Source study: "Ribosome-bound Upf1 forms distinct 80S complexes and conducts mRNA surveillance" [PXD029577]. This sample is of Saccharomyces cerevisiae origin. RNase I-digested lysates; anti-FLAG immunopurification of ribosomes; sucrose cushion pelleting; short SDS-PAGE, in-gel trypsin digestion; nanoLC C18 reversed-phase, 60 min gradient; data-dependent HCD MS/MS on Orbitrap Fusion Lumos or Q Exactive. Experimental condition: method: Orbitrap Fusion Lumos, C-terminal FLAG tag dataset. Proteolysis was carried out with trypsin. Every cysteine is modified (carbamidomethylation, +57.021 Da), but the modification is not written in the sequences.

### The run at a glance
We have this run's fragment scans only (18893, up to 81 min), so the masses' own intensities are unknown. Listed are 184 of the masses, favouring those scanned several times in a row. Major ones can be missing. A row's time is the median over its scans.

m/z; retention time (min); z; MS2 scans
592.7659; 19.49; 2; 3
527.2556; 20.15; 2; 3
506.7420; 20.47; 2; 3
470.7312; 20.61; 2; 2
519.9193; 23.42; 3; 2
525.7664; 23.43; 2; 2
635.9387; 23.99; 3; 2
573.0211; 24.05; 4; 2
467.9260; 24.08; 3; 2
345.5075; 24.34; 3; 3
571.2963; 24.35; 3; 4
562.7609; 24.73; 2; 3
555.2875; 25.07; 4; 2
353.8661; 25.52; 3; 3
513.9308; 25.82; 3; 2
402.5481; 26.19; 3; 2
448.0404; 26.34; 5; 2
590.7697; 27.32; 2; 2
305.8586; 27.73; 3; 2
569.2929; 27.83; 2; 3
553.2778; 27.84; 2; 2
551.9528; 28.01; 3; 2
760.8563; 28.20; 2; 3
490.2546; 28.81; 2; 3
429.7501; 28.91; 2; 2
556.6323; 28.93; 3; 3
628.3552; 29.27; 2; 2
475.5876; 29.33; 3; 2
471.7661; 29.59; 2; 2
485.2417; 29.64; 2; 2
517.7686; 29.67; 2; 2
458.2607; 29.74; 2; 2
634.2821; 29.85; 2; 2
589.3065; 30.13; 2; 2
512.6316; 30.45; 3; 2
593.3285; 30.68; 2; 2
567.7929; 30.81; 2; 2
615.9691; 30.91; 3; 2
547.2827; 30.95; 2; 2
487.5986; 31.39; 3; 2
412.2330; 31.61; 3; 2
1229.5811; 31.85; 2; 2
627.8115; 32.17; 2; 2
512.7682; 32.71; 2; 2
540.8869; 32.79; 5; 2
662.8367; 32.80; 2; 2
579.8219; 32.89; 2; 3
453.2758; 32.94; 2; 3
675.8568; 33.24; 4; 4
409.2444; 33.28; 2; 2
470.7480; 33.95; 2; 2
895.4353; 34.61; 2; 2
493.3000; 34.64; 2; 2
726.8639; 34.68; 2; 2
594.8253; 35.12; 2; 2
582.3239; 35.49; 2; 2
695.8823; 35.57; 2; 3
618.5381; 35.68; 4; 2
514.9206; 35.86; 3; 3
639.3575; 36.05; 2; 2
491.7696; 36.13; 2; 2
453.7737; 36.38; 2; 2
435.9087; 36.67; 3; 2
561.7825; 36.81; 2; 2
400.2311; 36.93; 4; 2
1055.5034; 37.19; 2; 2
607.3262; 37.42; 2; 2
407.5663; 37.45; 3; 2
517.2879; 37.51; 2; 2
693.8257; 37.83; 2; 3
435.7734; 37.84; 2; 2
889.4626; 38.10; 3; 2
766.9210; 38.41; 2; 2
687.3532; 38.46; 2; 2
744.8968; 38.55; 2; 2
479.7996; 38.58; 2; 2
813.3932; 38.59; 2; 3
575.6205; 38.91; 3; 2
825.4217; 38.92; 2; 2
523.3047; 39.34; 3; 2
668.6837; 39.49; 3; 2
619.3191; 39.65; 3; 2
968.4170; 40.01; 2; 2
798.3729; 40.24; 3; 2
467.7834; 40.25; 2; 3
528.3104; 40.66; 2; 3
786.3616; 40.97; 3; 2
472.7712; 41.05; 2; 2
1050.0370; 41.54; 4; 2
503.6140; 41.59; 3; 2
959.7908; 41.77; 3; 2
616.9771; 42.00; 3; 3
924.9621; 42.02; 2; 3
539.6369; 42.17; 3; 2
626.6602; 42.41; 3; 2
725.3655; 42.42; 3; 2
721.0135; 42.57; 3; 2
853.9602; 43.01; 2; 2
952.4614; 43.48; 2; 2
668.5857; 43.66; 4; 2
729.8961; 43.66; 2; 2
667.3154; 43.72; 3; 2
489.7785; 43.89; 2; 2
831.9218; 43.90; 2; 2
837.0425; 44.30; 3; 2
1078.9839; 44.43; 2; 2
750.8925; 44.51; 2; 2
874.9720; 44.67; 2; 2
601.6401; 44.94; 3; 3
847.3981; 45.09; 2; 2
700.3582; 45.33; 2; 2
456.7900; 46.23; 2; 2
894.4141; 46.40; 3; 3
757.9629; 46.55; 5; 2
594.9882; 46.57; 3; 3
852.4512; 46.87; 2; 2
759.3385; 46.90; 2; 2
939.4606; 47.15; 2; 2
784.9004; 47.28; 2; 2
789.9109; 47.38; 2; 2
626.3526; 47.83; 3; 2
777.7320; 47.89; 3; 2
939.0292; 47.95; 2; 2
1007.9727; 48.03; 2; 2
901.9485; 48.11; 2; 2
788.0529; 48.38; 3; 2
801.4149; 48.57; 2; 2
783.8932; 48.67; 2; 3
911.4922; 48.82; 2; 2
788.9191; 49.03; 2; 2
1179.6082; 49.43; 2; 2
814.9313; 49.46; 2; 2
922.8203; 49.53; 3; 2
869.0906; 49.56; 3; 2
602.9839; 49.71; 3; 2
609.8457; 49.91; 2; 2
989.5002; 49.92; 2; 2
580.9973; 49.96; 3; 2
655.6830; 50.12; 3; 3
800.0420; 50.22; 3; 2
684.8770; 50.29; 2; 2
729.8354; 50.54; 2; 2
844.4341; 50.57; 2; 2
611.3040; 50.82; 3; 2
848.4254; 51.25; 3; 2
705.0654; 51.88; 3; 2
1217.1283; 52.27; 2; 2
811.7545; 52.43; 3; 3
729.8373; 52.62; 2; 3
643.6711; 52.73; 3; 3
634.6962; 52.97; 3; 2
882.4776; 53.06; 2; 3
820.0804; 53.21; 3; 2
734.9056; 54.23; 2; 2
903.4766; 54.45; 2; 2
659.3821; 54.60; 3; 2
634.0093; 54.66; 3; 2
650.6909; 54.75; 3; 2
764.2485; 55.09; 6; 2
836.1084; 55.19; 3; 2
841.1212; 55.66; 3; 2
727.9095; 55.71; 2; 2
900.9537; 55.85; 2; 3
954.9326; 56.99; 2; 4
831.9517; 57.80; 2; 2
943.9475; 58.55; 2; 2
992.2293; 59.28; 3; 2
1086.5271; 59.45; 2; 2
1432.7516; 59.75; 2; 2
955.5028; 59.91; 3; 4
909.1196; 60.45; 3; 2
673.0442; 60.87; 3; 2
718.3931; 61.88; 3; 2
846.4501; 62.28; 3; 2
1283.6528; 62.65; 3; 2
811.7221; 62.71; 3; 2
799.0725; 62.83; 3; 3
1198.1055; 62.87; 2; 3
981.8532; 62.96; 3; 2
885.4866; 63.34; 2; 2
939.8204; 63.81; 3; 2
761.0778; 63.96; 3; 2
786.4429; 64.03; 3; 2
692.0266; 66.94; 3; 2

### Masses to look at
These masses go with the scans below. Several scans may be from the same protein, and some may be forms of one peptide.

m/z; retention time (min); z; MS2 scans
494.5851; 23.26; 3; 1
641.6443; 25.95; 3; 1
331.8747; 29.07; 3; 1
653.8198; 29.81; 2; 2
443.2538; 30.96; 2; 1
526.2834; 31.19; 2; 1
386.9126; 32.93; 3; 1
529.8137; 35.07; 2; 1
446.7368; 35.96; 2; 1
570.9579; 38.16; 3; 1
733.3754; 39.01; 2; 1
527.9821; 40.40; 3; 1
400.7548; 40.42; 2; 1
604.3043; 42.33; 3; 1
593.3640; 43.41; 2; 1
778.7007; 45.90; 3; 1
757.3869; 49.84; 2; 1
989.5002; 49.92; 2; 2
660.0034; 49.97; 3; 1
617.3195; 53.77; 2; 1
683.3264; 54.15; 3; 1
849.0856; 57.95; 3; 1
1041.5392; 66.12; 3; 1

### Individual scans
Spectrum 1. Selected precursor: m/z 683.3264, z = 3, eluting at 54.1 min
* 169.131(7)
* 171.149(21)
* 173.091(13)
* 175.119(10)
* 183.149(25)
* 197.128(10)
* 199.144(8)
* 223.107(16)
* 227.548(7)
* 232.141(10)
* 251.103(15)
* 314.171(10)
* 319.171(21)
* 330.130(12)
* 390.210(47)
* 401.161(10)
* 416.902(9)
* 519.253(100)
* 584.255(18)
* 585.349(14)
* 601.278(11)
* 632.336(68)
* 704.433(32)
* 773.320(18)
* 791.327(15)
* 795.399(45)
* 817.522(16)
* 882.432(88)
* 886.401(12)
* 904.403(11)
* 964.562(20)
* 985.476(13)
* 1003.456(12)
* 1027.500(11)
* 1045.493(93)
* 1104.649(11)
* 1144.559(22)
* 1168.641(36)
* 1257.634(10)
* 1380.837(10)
Interpreted peaks:
175.119	y1 +R
232.141	y2 +G
319.171	y3 +S
390.210	y4 +A
519.253	y5 +E
632.336	y6 +I
795.399	y7 +Y
882.432	y8 +S
1045.493	y9 +Y
1144.559	y10 +V
1257.634	y11 +L
173.091	b2 +AT
791.327	b8
904.403	b9 +L
1027.500	y9-H2O
773.320	b8-H2O
886.401	b9-H2O
985.476	b10-H2O
223.107	YS-CO internal
251.103	YS internal
314.171	EAL internal
330.130	AEE internal
First choice: ATMSAEEALVYSYIEASGR
Probability: 99%
Source protein: DNA-directed RNA polymerase III subunit RPC6 (RPC34, P32910)

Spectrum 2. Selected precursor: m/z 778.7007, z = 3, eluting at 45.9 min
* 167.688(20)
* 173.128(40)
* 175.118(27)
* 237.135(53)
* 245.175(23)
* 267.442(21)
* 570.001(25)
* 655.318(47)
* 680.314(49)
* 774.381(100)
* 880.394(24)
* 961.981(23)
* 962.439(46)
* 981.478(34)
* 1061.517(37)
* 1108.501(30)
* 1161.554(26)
Interpreted peaks:
774.381	y6
962.439	y8 +GM
1061.517	y9 +V
237.135	b2 +VH
655.318	b6
1108.501	b11-H2O
First choice: VHVGFDPETGSFVGMPTNWEK
Probability: 90%
Source protein: Serine/threonine-protein kinase CLA4 (CLA4, P48562)

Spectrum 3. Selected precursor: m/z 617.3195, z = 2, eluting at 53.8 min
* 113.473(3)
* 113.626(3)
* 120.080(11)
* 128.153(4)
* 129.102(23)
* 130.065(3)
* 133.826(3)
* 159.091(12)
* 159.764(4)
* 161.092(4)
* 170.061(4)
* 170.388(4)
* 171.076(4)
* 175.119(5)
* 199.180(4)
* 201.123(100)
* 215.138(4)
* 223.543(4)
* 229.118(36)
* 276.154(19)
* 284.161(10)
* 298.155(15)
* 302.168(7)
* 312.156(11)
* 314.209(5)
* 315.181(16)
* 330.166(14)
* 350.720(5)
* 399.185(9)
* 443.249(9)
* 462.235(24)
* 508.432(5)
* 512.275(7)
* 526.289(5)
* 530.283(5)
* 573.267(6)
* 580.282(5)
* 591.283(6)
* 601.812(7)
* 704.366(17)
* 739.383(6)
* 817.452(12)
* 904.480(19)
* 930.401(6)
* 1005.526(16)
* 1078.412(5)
Interpreted peaks:
276.154	y2 +KE
462.235	y3 +W
591.283	y4 +E
704.366	y5 +L
817.452	y6 +L
904.480	y7 +S
1005.526	y8 +T
229.118	b2 +DL
330.166	b3 +T
530.283	b5 +SL
573.267	y4-H2O
312.156	b3-H2O
399.185	b4-H2O
512.275	b5-H2O
201.123	a2
302.168	a3
215.138	LT internal
314.209	SLL internal
315.181	WK internal
443.249	SLLE internal
159.091	immonium W
First choice: DLTSLLEWKE
Probability: 99%
Source protein: Serine/threonine-protein kinase CLA4 (CLA4, P48562)

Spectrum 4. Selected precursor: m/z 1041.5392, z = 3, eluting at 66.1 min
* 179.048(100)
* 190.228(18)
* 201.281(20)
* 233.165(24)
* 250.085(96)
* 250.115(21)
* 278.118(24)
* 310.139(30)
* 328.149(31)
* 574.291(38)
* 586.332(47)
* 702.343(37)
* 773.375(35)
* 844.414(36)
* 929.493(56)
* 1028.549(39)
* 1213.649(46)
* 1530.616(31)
Interpreted peaks:
586.332	y5
929.493	y8 +ELT
1213.649	y11 +ANV
278.118	b2 +NY
1028.549	y19-NH3^2+
250.115	a2
First choice: NYSTTQEILEFITAAQVANVELTPSNIR
Probability: 60%
Could also be: none of these (prob. 40%)
Source protein: DNA-directed RNA polymerase III subunit RPC6 (RPC34, P32910), if the peptide is right

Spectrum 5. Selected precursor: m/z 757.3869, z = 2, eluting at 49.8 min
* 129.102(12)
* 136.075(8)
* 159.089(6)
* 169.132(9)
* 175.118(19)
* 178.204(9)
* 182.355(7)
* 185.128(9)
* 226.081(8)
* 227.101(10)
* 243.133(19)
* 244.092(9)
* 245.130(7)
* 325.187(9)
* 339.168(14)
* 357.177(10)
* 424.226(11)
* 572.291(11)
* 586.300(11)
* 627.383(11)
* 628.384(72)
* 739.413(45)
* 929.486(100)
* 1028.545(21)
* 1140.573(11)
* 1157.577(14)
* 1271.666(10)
Interpreted peaks:
175.118	y1 +R
929.486	y7
1028.545	y8 +V
244.092	b2 +EN
357.177	b3 +L
1140.573	y9-NH3
226.081	b2-H2O
339.168	b3-H2O
243.133	LE internal
245.130	PF internal
136.075	immonium Y
First choice: ENLEVPFIYAYR
Probability: 99%
Source protein: Transcription elongation factor SPT6 (SPT6, P23615)

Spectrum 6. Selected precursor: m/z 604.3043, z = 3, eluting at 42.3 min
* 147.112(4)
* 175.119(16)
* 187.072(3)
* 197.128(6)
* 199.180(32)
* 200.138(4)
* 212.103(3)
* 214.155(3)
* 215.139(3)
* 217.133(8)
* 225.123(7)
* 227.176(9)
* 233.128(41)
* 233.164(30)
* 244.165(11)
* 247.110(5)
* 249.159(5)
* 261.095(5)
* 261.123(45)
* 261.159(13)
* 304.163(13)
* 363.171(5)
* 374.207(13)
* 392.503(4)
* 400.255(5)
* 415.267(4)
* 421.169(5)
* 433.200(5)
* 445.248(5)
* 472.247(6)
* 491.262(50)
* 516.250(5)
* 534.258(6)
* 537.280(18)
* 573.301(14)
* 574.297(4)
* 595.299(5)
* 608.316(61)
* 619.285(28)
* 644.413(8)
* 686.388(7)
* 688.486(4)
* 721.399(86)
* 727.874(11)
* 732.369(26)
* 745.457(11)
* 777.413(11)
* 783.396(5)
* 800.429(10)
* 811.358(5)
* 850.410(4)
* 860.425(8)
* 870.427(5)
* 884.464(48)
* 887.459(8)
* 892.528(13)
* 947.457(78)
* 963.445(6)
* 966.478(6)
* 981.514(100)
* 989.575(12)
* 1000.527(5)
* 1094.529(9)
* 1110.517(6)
Interpreted peaks:
147.112	y1 +K
244.165	y2 +P
472.247	y4 +NN
573.301	y5 +T
686.388	y6 +L
800.429	y7 +N
887.459	y8 +S
1000.527	y9 +L
421.169	b3 +QYE
534.258	b4 +L
811.358	b6 +YN
783.396	y7-NH3
870.427	y8-NH3
516.250	b4-H2O
First choice: QYELYNLSNLTNNPK
Probability: 90%
Source protein: Increased sodium tolerance protein 2 (IST2, P38250)
Probable second peptide in the scan: IIPYIASQFR, charge 2, m/z 604.34; its peaks: y1 175.119, b2 227.176, y4 537.280, y5 608.316, y6 721.399, y7 884.464, y8 981.514

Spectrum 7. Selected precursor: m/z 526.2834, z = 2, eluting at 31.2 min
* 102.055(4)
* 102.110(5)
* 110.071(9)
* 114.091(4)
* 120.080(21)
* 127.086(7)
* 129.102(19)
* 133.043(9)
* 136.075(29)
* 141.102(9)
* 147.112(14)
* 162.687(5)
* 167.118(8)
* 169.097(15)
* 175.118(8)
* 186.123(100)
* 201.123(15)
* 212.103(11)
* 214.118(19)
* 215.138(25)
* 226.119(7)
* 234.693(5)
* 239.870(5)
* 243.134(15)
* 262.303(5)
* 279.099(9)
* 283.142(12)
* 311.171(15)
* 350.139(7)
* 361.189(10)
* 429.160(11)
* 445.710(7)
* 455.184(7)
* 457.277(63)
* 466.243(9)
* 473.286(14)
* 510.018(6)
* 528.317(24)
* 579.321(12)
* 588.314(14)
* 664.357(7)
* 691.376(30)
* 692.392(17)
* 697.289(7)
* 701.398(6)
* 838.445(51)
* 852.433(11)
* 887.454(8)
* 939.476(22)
Interpreted peaks:
147.112	y1 +K
457.277	y4 +PNV
528.317	y5 +A
691.376	y6 +Y
838.445	y7 +F
214.118	b2 +NV
361.189	b3 +F
129.102	y1-H2O
186.123	a2
141.102	AP-CO internal
169.097	AP internal
212.103	PN internal
283.142	APN internal
311.171	PNV internal
120.080	immonium F
136.075	immonium Y
First choice: NVFYAPNVK
Probability: 99%
Source protein: DNA-directed RNA polymerase III subunit RPC6 (RPC34, P32910)

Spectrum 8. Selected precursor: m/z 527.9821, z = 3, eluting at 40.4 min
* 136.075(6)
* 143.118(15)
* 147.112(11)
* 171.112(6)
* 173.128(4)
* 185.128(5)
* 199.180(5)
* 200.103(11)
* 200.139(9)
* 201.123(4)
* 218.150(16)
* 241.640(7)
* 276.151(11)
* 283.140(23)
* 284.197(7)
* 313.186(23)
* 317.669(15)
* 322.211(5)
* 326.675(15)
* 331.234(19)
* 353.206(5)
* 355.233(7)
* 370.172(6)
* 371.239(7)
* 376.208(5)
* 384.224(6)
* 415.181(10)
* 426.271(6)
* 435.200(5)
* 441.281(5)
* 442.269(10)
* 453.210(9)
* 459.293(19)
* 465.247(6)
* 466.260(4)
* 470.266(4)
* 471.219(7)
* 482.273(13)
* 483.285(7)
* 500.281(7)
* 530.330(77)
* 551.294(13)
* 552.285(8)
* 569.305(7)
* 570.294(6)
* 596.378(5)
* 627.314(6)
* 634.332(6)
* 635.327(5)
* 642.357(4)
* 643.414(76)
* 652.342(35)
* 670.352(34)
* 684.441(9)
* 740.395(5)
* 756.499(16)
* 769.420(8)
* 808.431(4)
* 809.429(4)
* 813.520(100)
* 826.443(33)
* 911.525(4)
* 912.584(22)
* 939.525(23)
Interpreted peaks:
147.112	y1 +K
218.150	y2 +A
331.234	y3 +L
459.293	y4 +Q
530.330	y5 +A
643.414	y6 +L
322.211	y6^2+
756.499	y7 +L
813.520	y8 +G
912.584	y9 +V
200.139	b2 +KA
482.273	b5 +PGQ
241.640	b5^2+
569.305	b6 +S
670.352	b7 +T
769.420	b8 +V
826.443	b9 +G
939.525	b10 +L
470.266	b10^2+
201.123	y2-NH3
441.281	y4-H2O
442.269	y4-NH3
465.247	b5-NH3
551.294	b6-H2O
276.151	b6-H2O^2+
652.342	b7-H2O
326.675	b7-H2O^2+
376.208	b8-H2O^2+
808.431	b9-H2O
642.357	a7
911.525	a10
143.118	GL-CO internal
171.112	GL internal
185.128	LA internal
200.103	AQ internal
283.140	PGQ internal
284.197	GLL internal
313.186	LAQ internal
355.233	GLLA internal
370.172	PGQS internal
384.224	AQLA internal
426.271	LLAQ internal
471.219	PGQST internal
809.429	b9-H2O isotope
First choice: KAPGQSTVGLLAQLAK
Probability: 99%
Source protein: Mitochondrial phosphate carrier protein (MIR1, P23641)

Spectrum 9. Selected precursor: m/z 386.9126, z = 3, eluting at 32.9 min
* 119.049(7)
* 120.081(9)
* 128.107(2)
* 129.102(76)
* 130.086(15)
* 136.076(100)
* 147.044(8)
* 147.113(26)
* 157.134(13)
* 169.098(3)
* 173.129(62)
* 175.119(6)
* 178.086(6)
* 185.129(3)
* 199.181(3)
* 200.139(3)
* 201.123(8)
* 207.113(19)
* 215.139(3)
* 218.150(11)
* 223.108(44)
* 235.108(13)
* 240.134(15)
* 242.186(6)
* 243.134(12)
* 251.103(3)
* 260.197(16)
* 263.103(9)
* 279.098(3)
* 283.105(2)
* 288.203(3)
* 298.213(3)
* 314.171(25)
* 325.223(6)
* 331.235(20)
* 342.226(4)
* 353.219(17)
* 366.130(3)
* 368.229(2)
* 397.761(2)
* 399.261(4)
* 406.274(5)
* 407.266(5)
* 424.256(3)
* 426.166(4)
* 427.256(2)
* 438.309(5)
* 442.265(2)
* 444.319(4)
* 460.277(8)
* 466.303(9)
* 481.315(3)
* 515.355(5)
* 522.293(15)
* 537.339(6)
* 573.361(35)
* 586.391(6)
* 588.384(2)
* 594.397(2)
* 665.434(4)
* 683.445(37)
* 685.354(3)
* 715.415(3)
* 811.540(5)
Interpreted peaks:
147.113	y1 +K
218.150	y2 +A
331.235	y3 +L
444.319	y4 +L
515.355	y5 +A
586.391	y6 +A
683.445	y7 +P
342.226	y7^2+
811.540	y8 +K
406.274	y8^2+
235.108	b2 +YA
715.415	b7
129.102	y1-H2O
130.086	y1-NH3
200.139	y2-H2O
201.123	y2-NH3
397.761	y8-NH3^2+
207.113	a2
240.134	PAA internal
298.213	ALL internal
353.219	PAAL internal
368.229	KPAA internal
466.303	PAALL internal
537.339	PAALLA internal
136.076	immonium Y
First choice: YAIKPAALLAK
Probability: 99%
Source protein: Dolichyl-diphosphooligosaccharide--protein glycosyltransferase subunit STT3 (STT3, P39007)

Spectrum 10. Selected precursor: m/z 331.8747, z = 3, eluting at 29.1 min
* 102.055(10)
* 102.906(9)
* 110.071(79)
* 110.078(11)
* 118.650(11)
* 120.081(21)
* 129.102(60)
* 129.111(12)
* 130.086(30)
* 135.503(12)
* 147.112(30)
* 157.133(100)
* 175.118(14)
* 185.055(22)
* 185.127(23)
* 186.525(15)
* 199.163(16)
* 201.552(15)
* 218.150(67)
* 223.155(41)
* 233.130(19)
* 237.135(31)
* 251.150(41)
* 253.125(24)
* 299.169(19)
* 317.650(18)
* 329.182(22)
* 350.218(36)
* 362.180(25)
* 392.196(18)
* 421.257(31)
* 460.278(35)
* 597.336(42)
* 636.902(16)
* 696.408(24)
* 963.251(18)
Interpreted peaks:
147.112	y1 +K
218.150	y2 +A
460.278	y4 +LE
597.336	y5 +H
299.169	y5^2+
696.408	y6 +V
185.127	b2 +IA
129.102	y1-H2O
130.086	y1-NH3
329.182	y3-H2O
157.133	a2
223.155	HL-CO internal
237.135	VH internal
251.150	HL internal
350.218	LVH internal
421.257	ALVH internal
102.055	immonium E
110.071	immonium H
First choice: IALVHLEAK
Probability: 99%
Source protein: Mitochondrial import inner membrane translocase subunit TIM21 (TIM21, P53220)

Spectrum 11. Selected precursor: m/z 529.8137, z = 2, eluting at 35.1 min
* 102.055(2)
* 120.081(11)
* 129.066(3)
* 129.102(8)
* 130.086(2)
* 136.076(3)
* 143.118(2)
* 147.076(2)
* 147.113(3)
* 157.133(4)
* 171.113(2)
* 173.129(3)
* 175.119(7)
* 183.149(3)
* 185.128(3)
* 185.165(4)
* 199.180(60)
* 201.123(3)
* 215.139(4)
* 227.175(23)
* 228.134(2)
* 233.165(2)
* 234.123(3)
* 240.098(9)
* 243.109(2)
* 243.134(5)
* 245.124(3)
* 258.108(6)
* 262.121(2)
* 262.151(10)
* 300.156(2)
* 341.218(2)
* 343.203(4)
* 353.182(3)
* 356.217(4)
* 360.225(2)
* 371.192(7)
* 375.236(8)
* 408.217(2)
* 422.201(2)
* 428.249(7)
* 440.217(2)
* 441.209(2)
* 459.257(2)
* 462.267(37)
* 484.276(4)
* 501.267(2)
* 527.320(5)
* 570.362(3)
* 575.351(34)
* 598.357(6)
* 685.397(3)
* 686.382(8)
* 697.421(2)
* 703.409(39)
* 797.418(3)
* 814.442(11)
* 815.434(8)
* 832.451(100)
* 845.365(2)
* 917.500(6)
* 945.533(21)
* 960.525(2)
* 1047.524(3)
Interpreted peaks:
175.119	y1 +R
262.151	y2 +S
375.236	y3 +I
462.267	y4 +S
575.351	y5 +L
703.409	y6 +Q
832.451	y7 +E
945.533	y8 +L
227.175	b2 +LL
356.217	b3 +E
484.276	b4 +Q
245.124	y2-NH3
685.397	y6-H2O
686.382	y6-NH3
343.203	y6-H2O^2+
814.442	y7-H2O
408.217	y7-NH3^2+
199.180	a2
173.129	LS-CO internal
201.123	LS internal
215.139	LE-CO internal
240.098	EQ-H2O internal
243.134	LE internal
258.108	EQ internal
353.182	LEQ-H2O internal
371.192	LEQ internal
102.055	immonium E
First choice: LLEQLSISR
Probability: 99%
Source protein: OTU domain-containing protein 2 (OTU2, P38747)

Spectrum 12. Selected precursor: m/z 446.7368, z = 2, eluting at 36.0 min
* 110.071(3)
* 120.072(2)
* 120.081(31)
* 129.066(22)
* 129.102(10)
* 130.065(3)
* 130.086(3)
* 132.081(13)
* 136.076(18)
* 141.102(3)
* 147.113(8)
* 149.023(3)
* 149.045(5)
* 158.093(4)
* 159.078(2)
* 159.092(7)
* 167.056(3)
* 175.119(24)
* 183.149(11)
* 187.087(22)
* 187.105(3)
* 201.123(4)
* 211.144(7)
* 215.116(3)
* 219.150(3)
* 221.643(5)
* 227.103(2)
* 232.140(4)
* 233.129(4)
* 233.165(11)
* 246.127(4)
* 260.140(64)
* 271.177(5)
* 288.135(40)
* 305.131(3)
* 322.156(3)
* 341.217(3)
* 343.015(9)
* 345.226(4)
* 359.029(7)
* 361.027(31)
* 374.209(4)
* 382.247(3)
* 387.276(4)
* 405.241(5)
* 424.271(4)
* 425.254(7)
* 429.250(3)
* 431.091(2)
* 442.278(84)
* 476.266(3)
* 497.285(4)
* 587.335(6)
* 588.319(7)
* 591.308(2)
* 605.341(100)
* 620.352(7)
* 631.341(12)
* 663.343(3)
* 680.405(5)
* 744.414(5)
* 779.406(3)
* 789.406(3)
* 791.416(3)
Interpreted peaks:
175.119	y1 +R
232.140	y2 +G
345.226	y3 +L
442.278	y4 +P
221.643	y4^2+
605.341	y5 +Y
791.416	y6 +W
288.135	b2 +TW
158.093	y1-NH3
215.116	y2-NH3
425.254	y4-NH3
588.319	y5-NH3
260.140	a2
183.149	PL-CO internal
211.144	PL internal
374.209	YPL internal
136.076	immonium Y
159.092	immonium W
First choice: TWYPLGR
Probability: 99%
Source protein: Dolichyl-diphosphooligosaccharide--protein glycosyltransferase subunit STT3 (STT3, P39007)

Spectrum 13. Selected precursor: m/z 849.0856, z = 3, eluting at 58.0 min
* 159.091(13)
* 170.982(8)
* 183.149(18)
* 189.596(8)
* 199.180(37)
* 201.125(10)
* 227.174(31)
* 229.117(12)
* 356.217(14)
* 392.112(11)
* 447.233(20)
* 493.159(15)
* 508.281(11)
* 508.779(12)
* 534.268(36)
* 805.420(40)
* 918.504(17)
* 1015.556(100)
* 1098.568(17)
Interpreted peaks:
447.233	y4
534.268	y5 +S
805.420	y8 +SAL
918.504	y9 +I
1015.556	y10 +P
508.281	y10^2+
227.174	b2 +LI
356.217	b3 +E
199.180	a2
201.125	IS internal
392.112	DEM(ox) internal
493.159	TDEM(ox) internal
159.091	immonium W
508.779	y10^2+ isotope
First choice: LIEFGFTDEM(ox)IAM(ox)PISALSGGWK
Probability: 90%
Source protein: Elongation factor 3A (YEF3, P16521)

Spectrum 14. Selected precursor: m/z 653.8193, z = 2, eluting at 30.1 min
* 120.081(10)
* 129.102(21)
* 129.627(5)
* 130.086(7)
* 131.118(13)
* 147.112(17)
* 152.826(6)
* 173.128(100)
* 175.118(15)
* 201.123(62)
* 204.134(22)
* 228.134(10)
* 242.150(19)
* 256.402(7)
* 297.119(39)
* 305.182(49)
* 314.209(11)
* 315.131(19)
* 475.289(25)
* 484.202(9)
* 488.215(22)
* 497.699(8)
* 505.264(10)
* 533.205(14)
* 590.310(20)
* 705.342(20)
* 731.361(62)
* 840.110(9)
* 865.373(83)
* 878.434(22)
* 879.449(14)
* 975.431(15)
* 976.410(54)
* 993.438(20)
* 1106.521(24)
Interpreted peaks:
147.112	y1 +K
204.134	y2 +G
305.182	y3 +T
475.289	y5 +GI
590.310	y6 +D
705.342	y7 +D
865.373	y8 +C
993.438	y9 +Q
1106.521	y10 +L
201.123	b2 +SL
314.209	b3 +L
129.102	y1-H2O
130.086	y1-NH3
975.431	y9-H2O
976.410	y9-NH3
488.215	y9-H2O^2+
173.128	a2
242.150	LQ internal
First choice: SLLQCDDGITGK
Probability: 99%
Source protein: Mitochondrial import inner membrane translocase subunit TIM21 (TIM21, P53220)

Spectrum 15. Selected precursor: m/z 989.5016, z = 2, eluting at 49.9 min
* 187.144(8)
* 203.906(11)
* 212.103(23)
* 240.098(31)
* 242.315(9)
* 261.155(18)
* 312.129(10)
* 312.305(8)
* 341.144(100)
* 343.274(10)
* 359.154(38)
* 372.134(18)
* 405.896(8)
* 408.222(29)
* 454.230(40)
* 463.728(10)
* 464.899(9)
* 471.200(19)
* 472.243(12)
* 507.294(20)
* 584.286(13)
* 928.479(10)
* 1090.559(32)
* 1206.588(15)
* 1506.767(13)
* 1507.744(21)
Interpreted peaks:
261.155	y2 +NK
408.222	y3 +F
507.294	y4 +V
1090.559	y9
1506.767	y13
359.154	b3 +(ac)-SQT
472.243	b4 +I
240.098	b2-H2O
341.144	b3-H2O
454.230	b4-H2O
212.103	PN internal
372.134	PNC internal
471.200	PNCV internal
584.286	PNCVI internal
First choice: (ac)-SQTITSLDPNCVIVFNK
Probability: 90%
Source protein: Increased sodium tolerance protein 2 (IST2, P38250)

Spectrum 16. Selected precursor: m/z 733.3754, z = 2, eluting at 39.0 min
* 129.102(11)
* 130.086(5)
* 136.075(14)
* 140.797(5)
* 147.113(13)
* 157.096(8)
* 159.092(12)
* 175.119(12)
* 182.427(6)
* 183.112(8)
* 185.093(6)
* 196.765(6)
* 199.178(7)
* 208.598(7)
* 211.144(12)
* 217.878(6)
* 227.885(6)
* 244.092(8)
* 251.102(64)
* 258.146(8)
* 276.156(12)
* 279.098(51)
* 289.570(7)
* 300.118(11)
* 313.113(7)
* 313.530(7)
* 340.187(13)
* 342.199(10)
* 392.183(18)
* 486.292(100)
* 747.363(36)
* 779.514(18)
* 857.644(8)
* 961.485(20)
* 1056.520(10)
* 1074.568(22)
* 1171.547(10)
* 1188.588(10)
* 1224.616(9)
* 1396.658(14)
Interpreted peaks:
147.113	y1 +K
276.156	y2 +E
486.292	y4 +PL
961.485	y9
1074.568	y10 +L
279.098	b2 +DY
392.183	b3 +I
129.102	y1-H2O
130.086	y1-NH3
258.146	y2-H2O
251.102	a2
211.144	PL internal
340.187	PLE internal
342.199	ILD internal
136.075	immonium Y
First choice: DYILDSSSVPLEK
Probability: 99%
Source protein: Vacuolar import and degradation protein 27 (VID27, P40157)

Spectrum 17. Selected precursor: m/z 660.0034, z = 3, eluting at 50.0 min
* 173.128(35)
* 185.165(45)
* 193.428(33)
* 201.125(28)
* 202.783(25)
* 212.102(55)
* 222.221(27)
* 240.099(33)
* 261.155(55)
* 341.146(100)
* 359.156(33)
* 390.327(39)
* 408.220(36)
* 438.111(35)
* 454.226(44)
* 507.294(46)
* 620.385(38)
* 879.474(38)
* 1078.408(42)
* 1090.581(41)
The same neutral mass as scan 15, at another charge and at about the same time. Shared peaks include that scan's b3, y2, y3, y4 and y9.
Interpreted peaks:
261.155	y2 +NK
408.220	y3 +F
507.294	y4 +V
620.385	y5 +I
879.474	y7 +CV
1090.581	y9 +PN
359.156	b3 +(ac)-SQT
240.099	b2-H2O
341.146	b3-H2O
454.226	b4-H2O
173.128	SL-CO internal
201.125	SL internal
212.102	PN internal
First choice: (ac)-SQTITSLDPNCVIVFNK
Probability: 90%
Source protein: Increased sodium tolerance protein 2 (IST2, P38250)

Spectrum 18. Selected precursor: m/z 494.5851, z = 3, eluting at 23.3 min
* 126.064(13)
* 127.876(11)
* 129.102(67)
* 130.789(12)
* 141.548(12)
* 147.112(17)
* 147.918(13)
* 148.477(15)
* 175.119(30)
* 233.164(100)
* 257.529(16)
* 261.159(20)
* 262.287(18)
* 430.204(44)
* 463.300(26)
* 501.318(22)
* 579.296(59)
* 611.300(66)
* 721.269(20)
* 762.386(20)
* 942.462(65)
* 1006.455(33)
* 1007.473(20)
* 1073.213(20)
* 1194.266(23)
Interpreted peaks:
147.112	y1 +K
261.159	b2 +FI
611.300	b10^2+
129.102	y1-H2O
233.164	a2
First choice: FIEDYSRVNPNK
Probability: 65%
Could also be: FISKDM(ox)ENVNLR (prob. 20%); none of these (prob. 15%)
Source protein: Transcription elongation factor SPT6 (SPT6, P23615), if the peptide is right

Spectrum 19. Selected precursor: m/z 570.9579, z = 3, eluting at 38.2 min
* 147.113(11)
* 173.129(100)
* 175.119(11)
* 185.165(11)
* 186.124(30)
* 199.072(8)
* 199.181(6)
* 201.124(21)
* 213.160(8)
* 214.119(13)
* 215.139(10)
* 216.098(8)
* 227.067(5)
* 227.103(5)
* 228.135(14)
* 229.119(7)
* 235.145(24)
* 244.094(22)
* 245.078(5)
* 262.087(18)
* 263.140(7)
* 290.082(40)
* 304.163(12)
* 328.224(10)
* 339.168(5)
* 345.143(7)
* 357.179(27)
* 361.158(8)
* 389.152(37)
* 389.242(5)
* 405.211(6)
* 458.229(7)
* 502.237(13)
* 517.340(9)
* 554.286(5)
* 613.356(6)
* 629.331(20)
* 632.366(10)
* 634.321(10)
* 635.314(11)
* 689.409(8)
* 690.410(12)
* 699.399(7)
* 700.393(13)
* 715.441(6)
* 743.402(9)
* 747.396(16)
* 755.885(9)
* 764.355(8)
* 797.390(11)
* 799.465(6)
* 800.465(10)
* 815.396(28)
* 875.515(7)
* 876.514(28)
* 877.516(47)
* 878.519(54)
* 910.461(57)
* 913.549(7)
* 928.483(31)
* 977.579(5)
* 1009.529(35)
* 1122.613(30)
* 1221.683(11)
Interpreted peaks:
147.113	y1 +K
389.242	y3 +LE
517.340	y4 +K
632.366	y5 +D
747.396	y6 +D
910.461	y7 +Y
1009.529	y8 +V
1122.613	y9 +L
1221.683	y10 +V
755.885	y12^2+ +CE
201.124	b2 +SL
361.158	b3 +C
173.129	a2
389.152	CEV internal
502.237	LCEV internal
First choice: SLCEVLVYDDKLEK
Probability: 99%
Source protein: DNA-directed RNA polymerase III subunit RPC6 (RPC34, P32910)

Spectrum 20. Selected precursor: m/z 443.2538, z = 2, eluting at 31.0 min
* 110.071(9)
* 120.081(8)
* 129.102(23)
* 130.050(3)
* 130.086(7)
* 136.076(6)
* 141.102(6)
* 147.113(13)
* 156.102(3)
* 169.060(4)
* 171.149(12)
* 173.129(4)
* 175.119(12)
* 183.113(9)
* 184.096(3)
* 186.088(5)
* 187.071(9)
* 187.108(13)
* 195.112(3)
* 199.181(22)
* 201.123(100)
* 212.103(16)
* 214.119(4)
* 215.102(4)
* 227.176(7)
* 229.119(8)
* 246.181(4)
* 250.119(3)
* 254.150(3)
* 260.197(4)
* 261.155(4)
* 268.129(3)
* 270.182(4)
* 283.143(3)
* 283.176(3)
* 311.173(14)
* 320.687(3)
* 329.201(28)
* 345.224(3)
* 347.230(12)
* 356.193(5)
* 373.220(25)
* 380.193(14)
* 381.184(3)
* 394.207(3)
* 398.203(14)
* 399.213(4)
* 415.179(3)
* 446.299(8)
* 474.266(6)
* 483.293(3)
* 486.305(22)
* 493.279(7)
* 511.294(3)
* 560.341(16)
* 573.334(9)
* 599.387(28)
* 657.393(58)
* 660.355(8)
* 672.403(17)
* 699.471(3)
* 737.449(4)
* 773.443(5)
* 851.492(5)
Interpreted peaks:
147.113	y1 +K
260.197	y2 +I
347.230	y3 +S
446.299	y4 +V
560.341	y5 +N
657.393	y6 +P
329.201	y6^2+
229.119	b2 +DL
129.102	y1-H2O
130.086	y1-NH3
320.687	y6-NH3^2+
201.123	a2
311.173	PNV internal
398.203	PNVS internal
First choice: DLPNVSIK
Probability: 99%
Source protein: Ribosome assembly protein 4 (RSA4, P25382)

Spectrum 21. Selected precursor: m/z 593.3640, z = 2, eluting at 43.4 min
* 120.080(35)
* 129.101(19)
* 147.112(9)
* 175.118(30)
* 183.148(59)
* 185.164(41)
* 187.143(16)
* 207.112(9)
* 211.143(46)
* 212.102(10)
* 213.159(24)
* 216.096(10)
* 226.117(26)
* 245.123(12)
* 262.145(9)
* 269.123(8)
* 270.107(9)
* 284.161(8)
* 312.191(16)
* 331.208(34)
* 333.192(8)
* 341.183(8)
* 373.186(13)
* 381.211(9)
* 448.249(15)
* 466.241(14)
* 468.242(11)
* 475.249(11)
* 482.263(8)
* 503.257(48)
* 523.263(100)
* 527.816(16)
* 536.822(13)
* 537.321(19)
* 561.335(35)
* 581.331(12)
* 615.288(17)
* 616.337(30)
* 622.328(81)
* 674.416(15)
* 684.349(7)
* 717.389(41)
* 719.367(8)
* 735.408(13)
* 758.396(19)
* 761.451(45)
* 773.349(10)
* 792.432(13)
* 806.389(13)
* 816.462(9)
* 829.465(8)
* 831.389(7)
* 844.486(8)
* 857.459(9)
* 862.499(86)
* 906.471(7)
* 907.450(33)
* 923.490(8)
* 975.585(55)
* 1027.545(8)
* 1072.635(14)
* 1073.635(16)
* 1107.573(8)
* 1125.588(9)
Interpreted peaks:
175.118	y1 +R
448.249	y4 +SVS
561.335	y5 +I
674.416	y6 +I
761.451	y7 +S
862.499	y8 +T
975.585	y9 +L
1072.635	y10 +P
536.822	y10^2+
211.143	b2 +IP
245.123	y2-NH3
844.486	y8-H2O
527.816	y10-H2O^2+
183.148	a2
312.191	PLT internal
1073.635	y10 isotope
First choice: IPLTSIISVSR
Probability: 99%
Source protein: Serine/threonine-protein kinase CLA4 (CLA4, P48562)

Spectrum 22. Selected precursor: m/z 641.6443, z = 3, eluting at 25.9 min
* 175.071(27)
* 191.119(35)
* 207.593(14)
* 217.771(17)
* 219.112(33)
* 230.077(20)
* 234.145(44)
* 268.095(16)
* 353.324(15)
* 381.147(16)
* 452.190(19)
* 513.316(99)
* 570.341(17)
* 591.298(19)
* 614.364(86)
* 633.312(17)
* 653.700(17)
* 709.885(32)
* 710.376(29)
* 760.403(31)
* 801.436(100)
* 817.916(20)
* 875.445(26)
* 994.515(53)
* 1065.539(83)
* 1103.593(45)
Interpreted peaks:
234.145	y2 +SK
591.298	y5 +LED
801.436	y7 +PL
1103.593	y10 +SSK
760.403	y14^2+
817.916	y15^2+ +D
175.071	b2 +SS
First choice: SSNDTSDISSKPLLEDSK
Probability: 90%
Source protein: Transcription factor tau 131 kDa subunit (TFC4, P33339)

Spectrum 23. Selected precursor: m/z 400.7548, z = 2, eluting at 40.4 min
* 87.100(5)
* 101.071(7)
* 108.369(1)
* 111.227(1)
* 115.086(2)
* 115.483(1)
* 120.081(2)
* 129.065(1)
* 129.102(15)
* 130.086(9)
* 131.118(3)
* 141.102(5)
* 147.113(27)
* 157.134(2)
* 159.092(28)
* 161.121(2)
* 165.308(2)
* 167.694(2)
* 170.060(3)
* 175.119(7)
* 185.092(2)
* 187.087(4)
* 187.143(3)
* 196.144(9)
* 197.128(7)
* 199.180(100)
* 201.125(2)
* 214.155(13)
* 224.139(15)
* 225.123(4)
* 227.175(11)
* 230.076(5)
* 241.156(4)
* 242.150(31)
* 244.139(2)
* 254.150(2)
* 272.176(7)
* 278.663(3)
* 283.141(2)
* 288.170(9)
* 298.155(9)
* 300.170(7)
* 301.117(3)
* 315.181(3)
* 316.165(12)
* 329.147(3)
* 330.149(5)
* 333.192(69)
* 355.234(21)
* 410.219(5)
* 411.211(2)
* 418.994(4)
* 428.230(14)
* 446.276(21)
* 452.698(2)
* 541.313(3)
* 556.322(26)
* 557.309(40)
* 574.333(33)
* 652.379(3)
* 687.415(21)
Interpreted peaks:
175.119	y1 +R
333.192	y3 +GT
446.276	y4 +I
574.333	y5 +Q
687.415	y6 +L
227.175	b2 +IL
355.234	b3 +Q
315.181	y3-H2O
316.165	y3-NH3
556.322	y5-H2O
557.309	y5-NH3
278.663	y5-H2O^2+
199.180	a2
214.155	LQ-CO internal
242.150	LQ internal
101.071	immonium Q
First choice: ILQIGTR
Probability: 99%
Source protein: SWR1-complex protein 3 (SWC3, P31376)

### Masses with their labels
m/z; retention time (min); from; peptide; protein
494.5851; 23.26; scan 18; FIEDYSRVNPNK (uncertain); SPT6, if the peptide is right
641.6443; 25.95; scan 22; SSNDTSDISSKPLLEDSK; TFC4
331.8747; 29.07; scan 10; IALVHLEAK; TIM21
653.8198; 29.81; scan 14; SLLQCDDGITGK; TIM21
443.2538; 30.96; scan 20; DLPNVSIK; RSA4
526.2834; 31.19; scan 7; NVFYAPNVK; RPC34
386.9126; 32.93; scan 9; YAIKPAALLAK; STT3
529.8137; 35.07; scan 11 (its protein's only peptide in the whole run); LLEQLSISR; OTU2 (rests on one peptide)
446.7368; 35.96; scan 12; TWYPLGR; STT3
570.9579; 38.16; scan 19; SLCEVLVYDDKLEK; RPC34
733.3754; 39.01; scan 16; DYILDSSSVPLEK; VID27
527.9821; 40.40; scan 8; KAPGQSTVGLLAQLAK; MIR1
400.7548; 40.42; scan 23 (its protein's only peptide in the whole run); ILQIGTR; SWC3 (rests on one peptide)
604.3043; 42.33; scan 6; QYELYNLSNLTNNPK; IST2
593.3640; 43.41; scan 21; IPLTSIISVSR; CLA4
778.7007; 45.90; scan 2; VHVGFDPETGSFVGMPTNWEK; CLA4
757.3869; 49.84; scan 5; ENLEVPFIYAYR; SPT6
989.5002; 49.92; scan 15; (ac)-SQTITSLDPNCVIVFNK; IST2
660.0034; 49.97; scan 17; (ac)-SQTITSLDPNCVIVFNK; IST2
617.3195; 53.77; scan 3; DLTSLLEWKE; CLA4
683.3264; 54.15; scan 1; ATMSAEEALVYSYIEASGR; RPC34
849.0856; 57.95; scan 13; LIEFGFTDEM(ox)IAM(ox)PISALSGGWK; YEF3
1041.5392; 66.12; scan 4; NYSTTQEILEFITAAQVANVELTPSNIR (uncertain); RPC34, if the peptide is right

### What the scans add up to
- Scans 1, 7 and 19: 3 peptides of DNA-directed RNA polymerase III subunit RPC6 (RPC34, P32910). These scans cover residues 84-102, 205-213 and 242-255 of its 317 residues. Scan 4 may belong here too.
- Scans 2, 3 and 21: 3 peptides of Serine/threonine-protein kinase CLA4 (CLA4, P48562). These scans cover residues 108-118, 194-214 and 833-842 of its 842 residues.
- Scans 6, 15 and 17: 2 peptides of Increased sodium tolerance protein 2 (IST2, P38250). These scans cover residues 2-18 and 105-119 of its 946 residues.
- Scans 9 and 12: 2 peptides of Dolichyl-diphosphooligosaccharide--protein glycosyltransferase subunit STT3 (STT3, P39007). These scans cover residues 74-80 and 438-448 of its 718 residues.
- Scans 10 and 14: 2 peptides of Mitochondrial import inner membrane translocase subunit TIM21 (TIM21, P53220). These scans cover residues 124-135 and 182-190 of its 239 residues.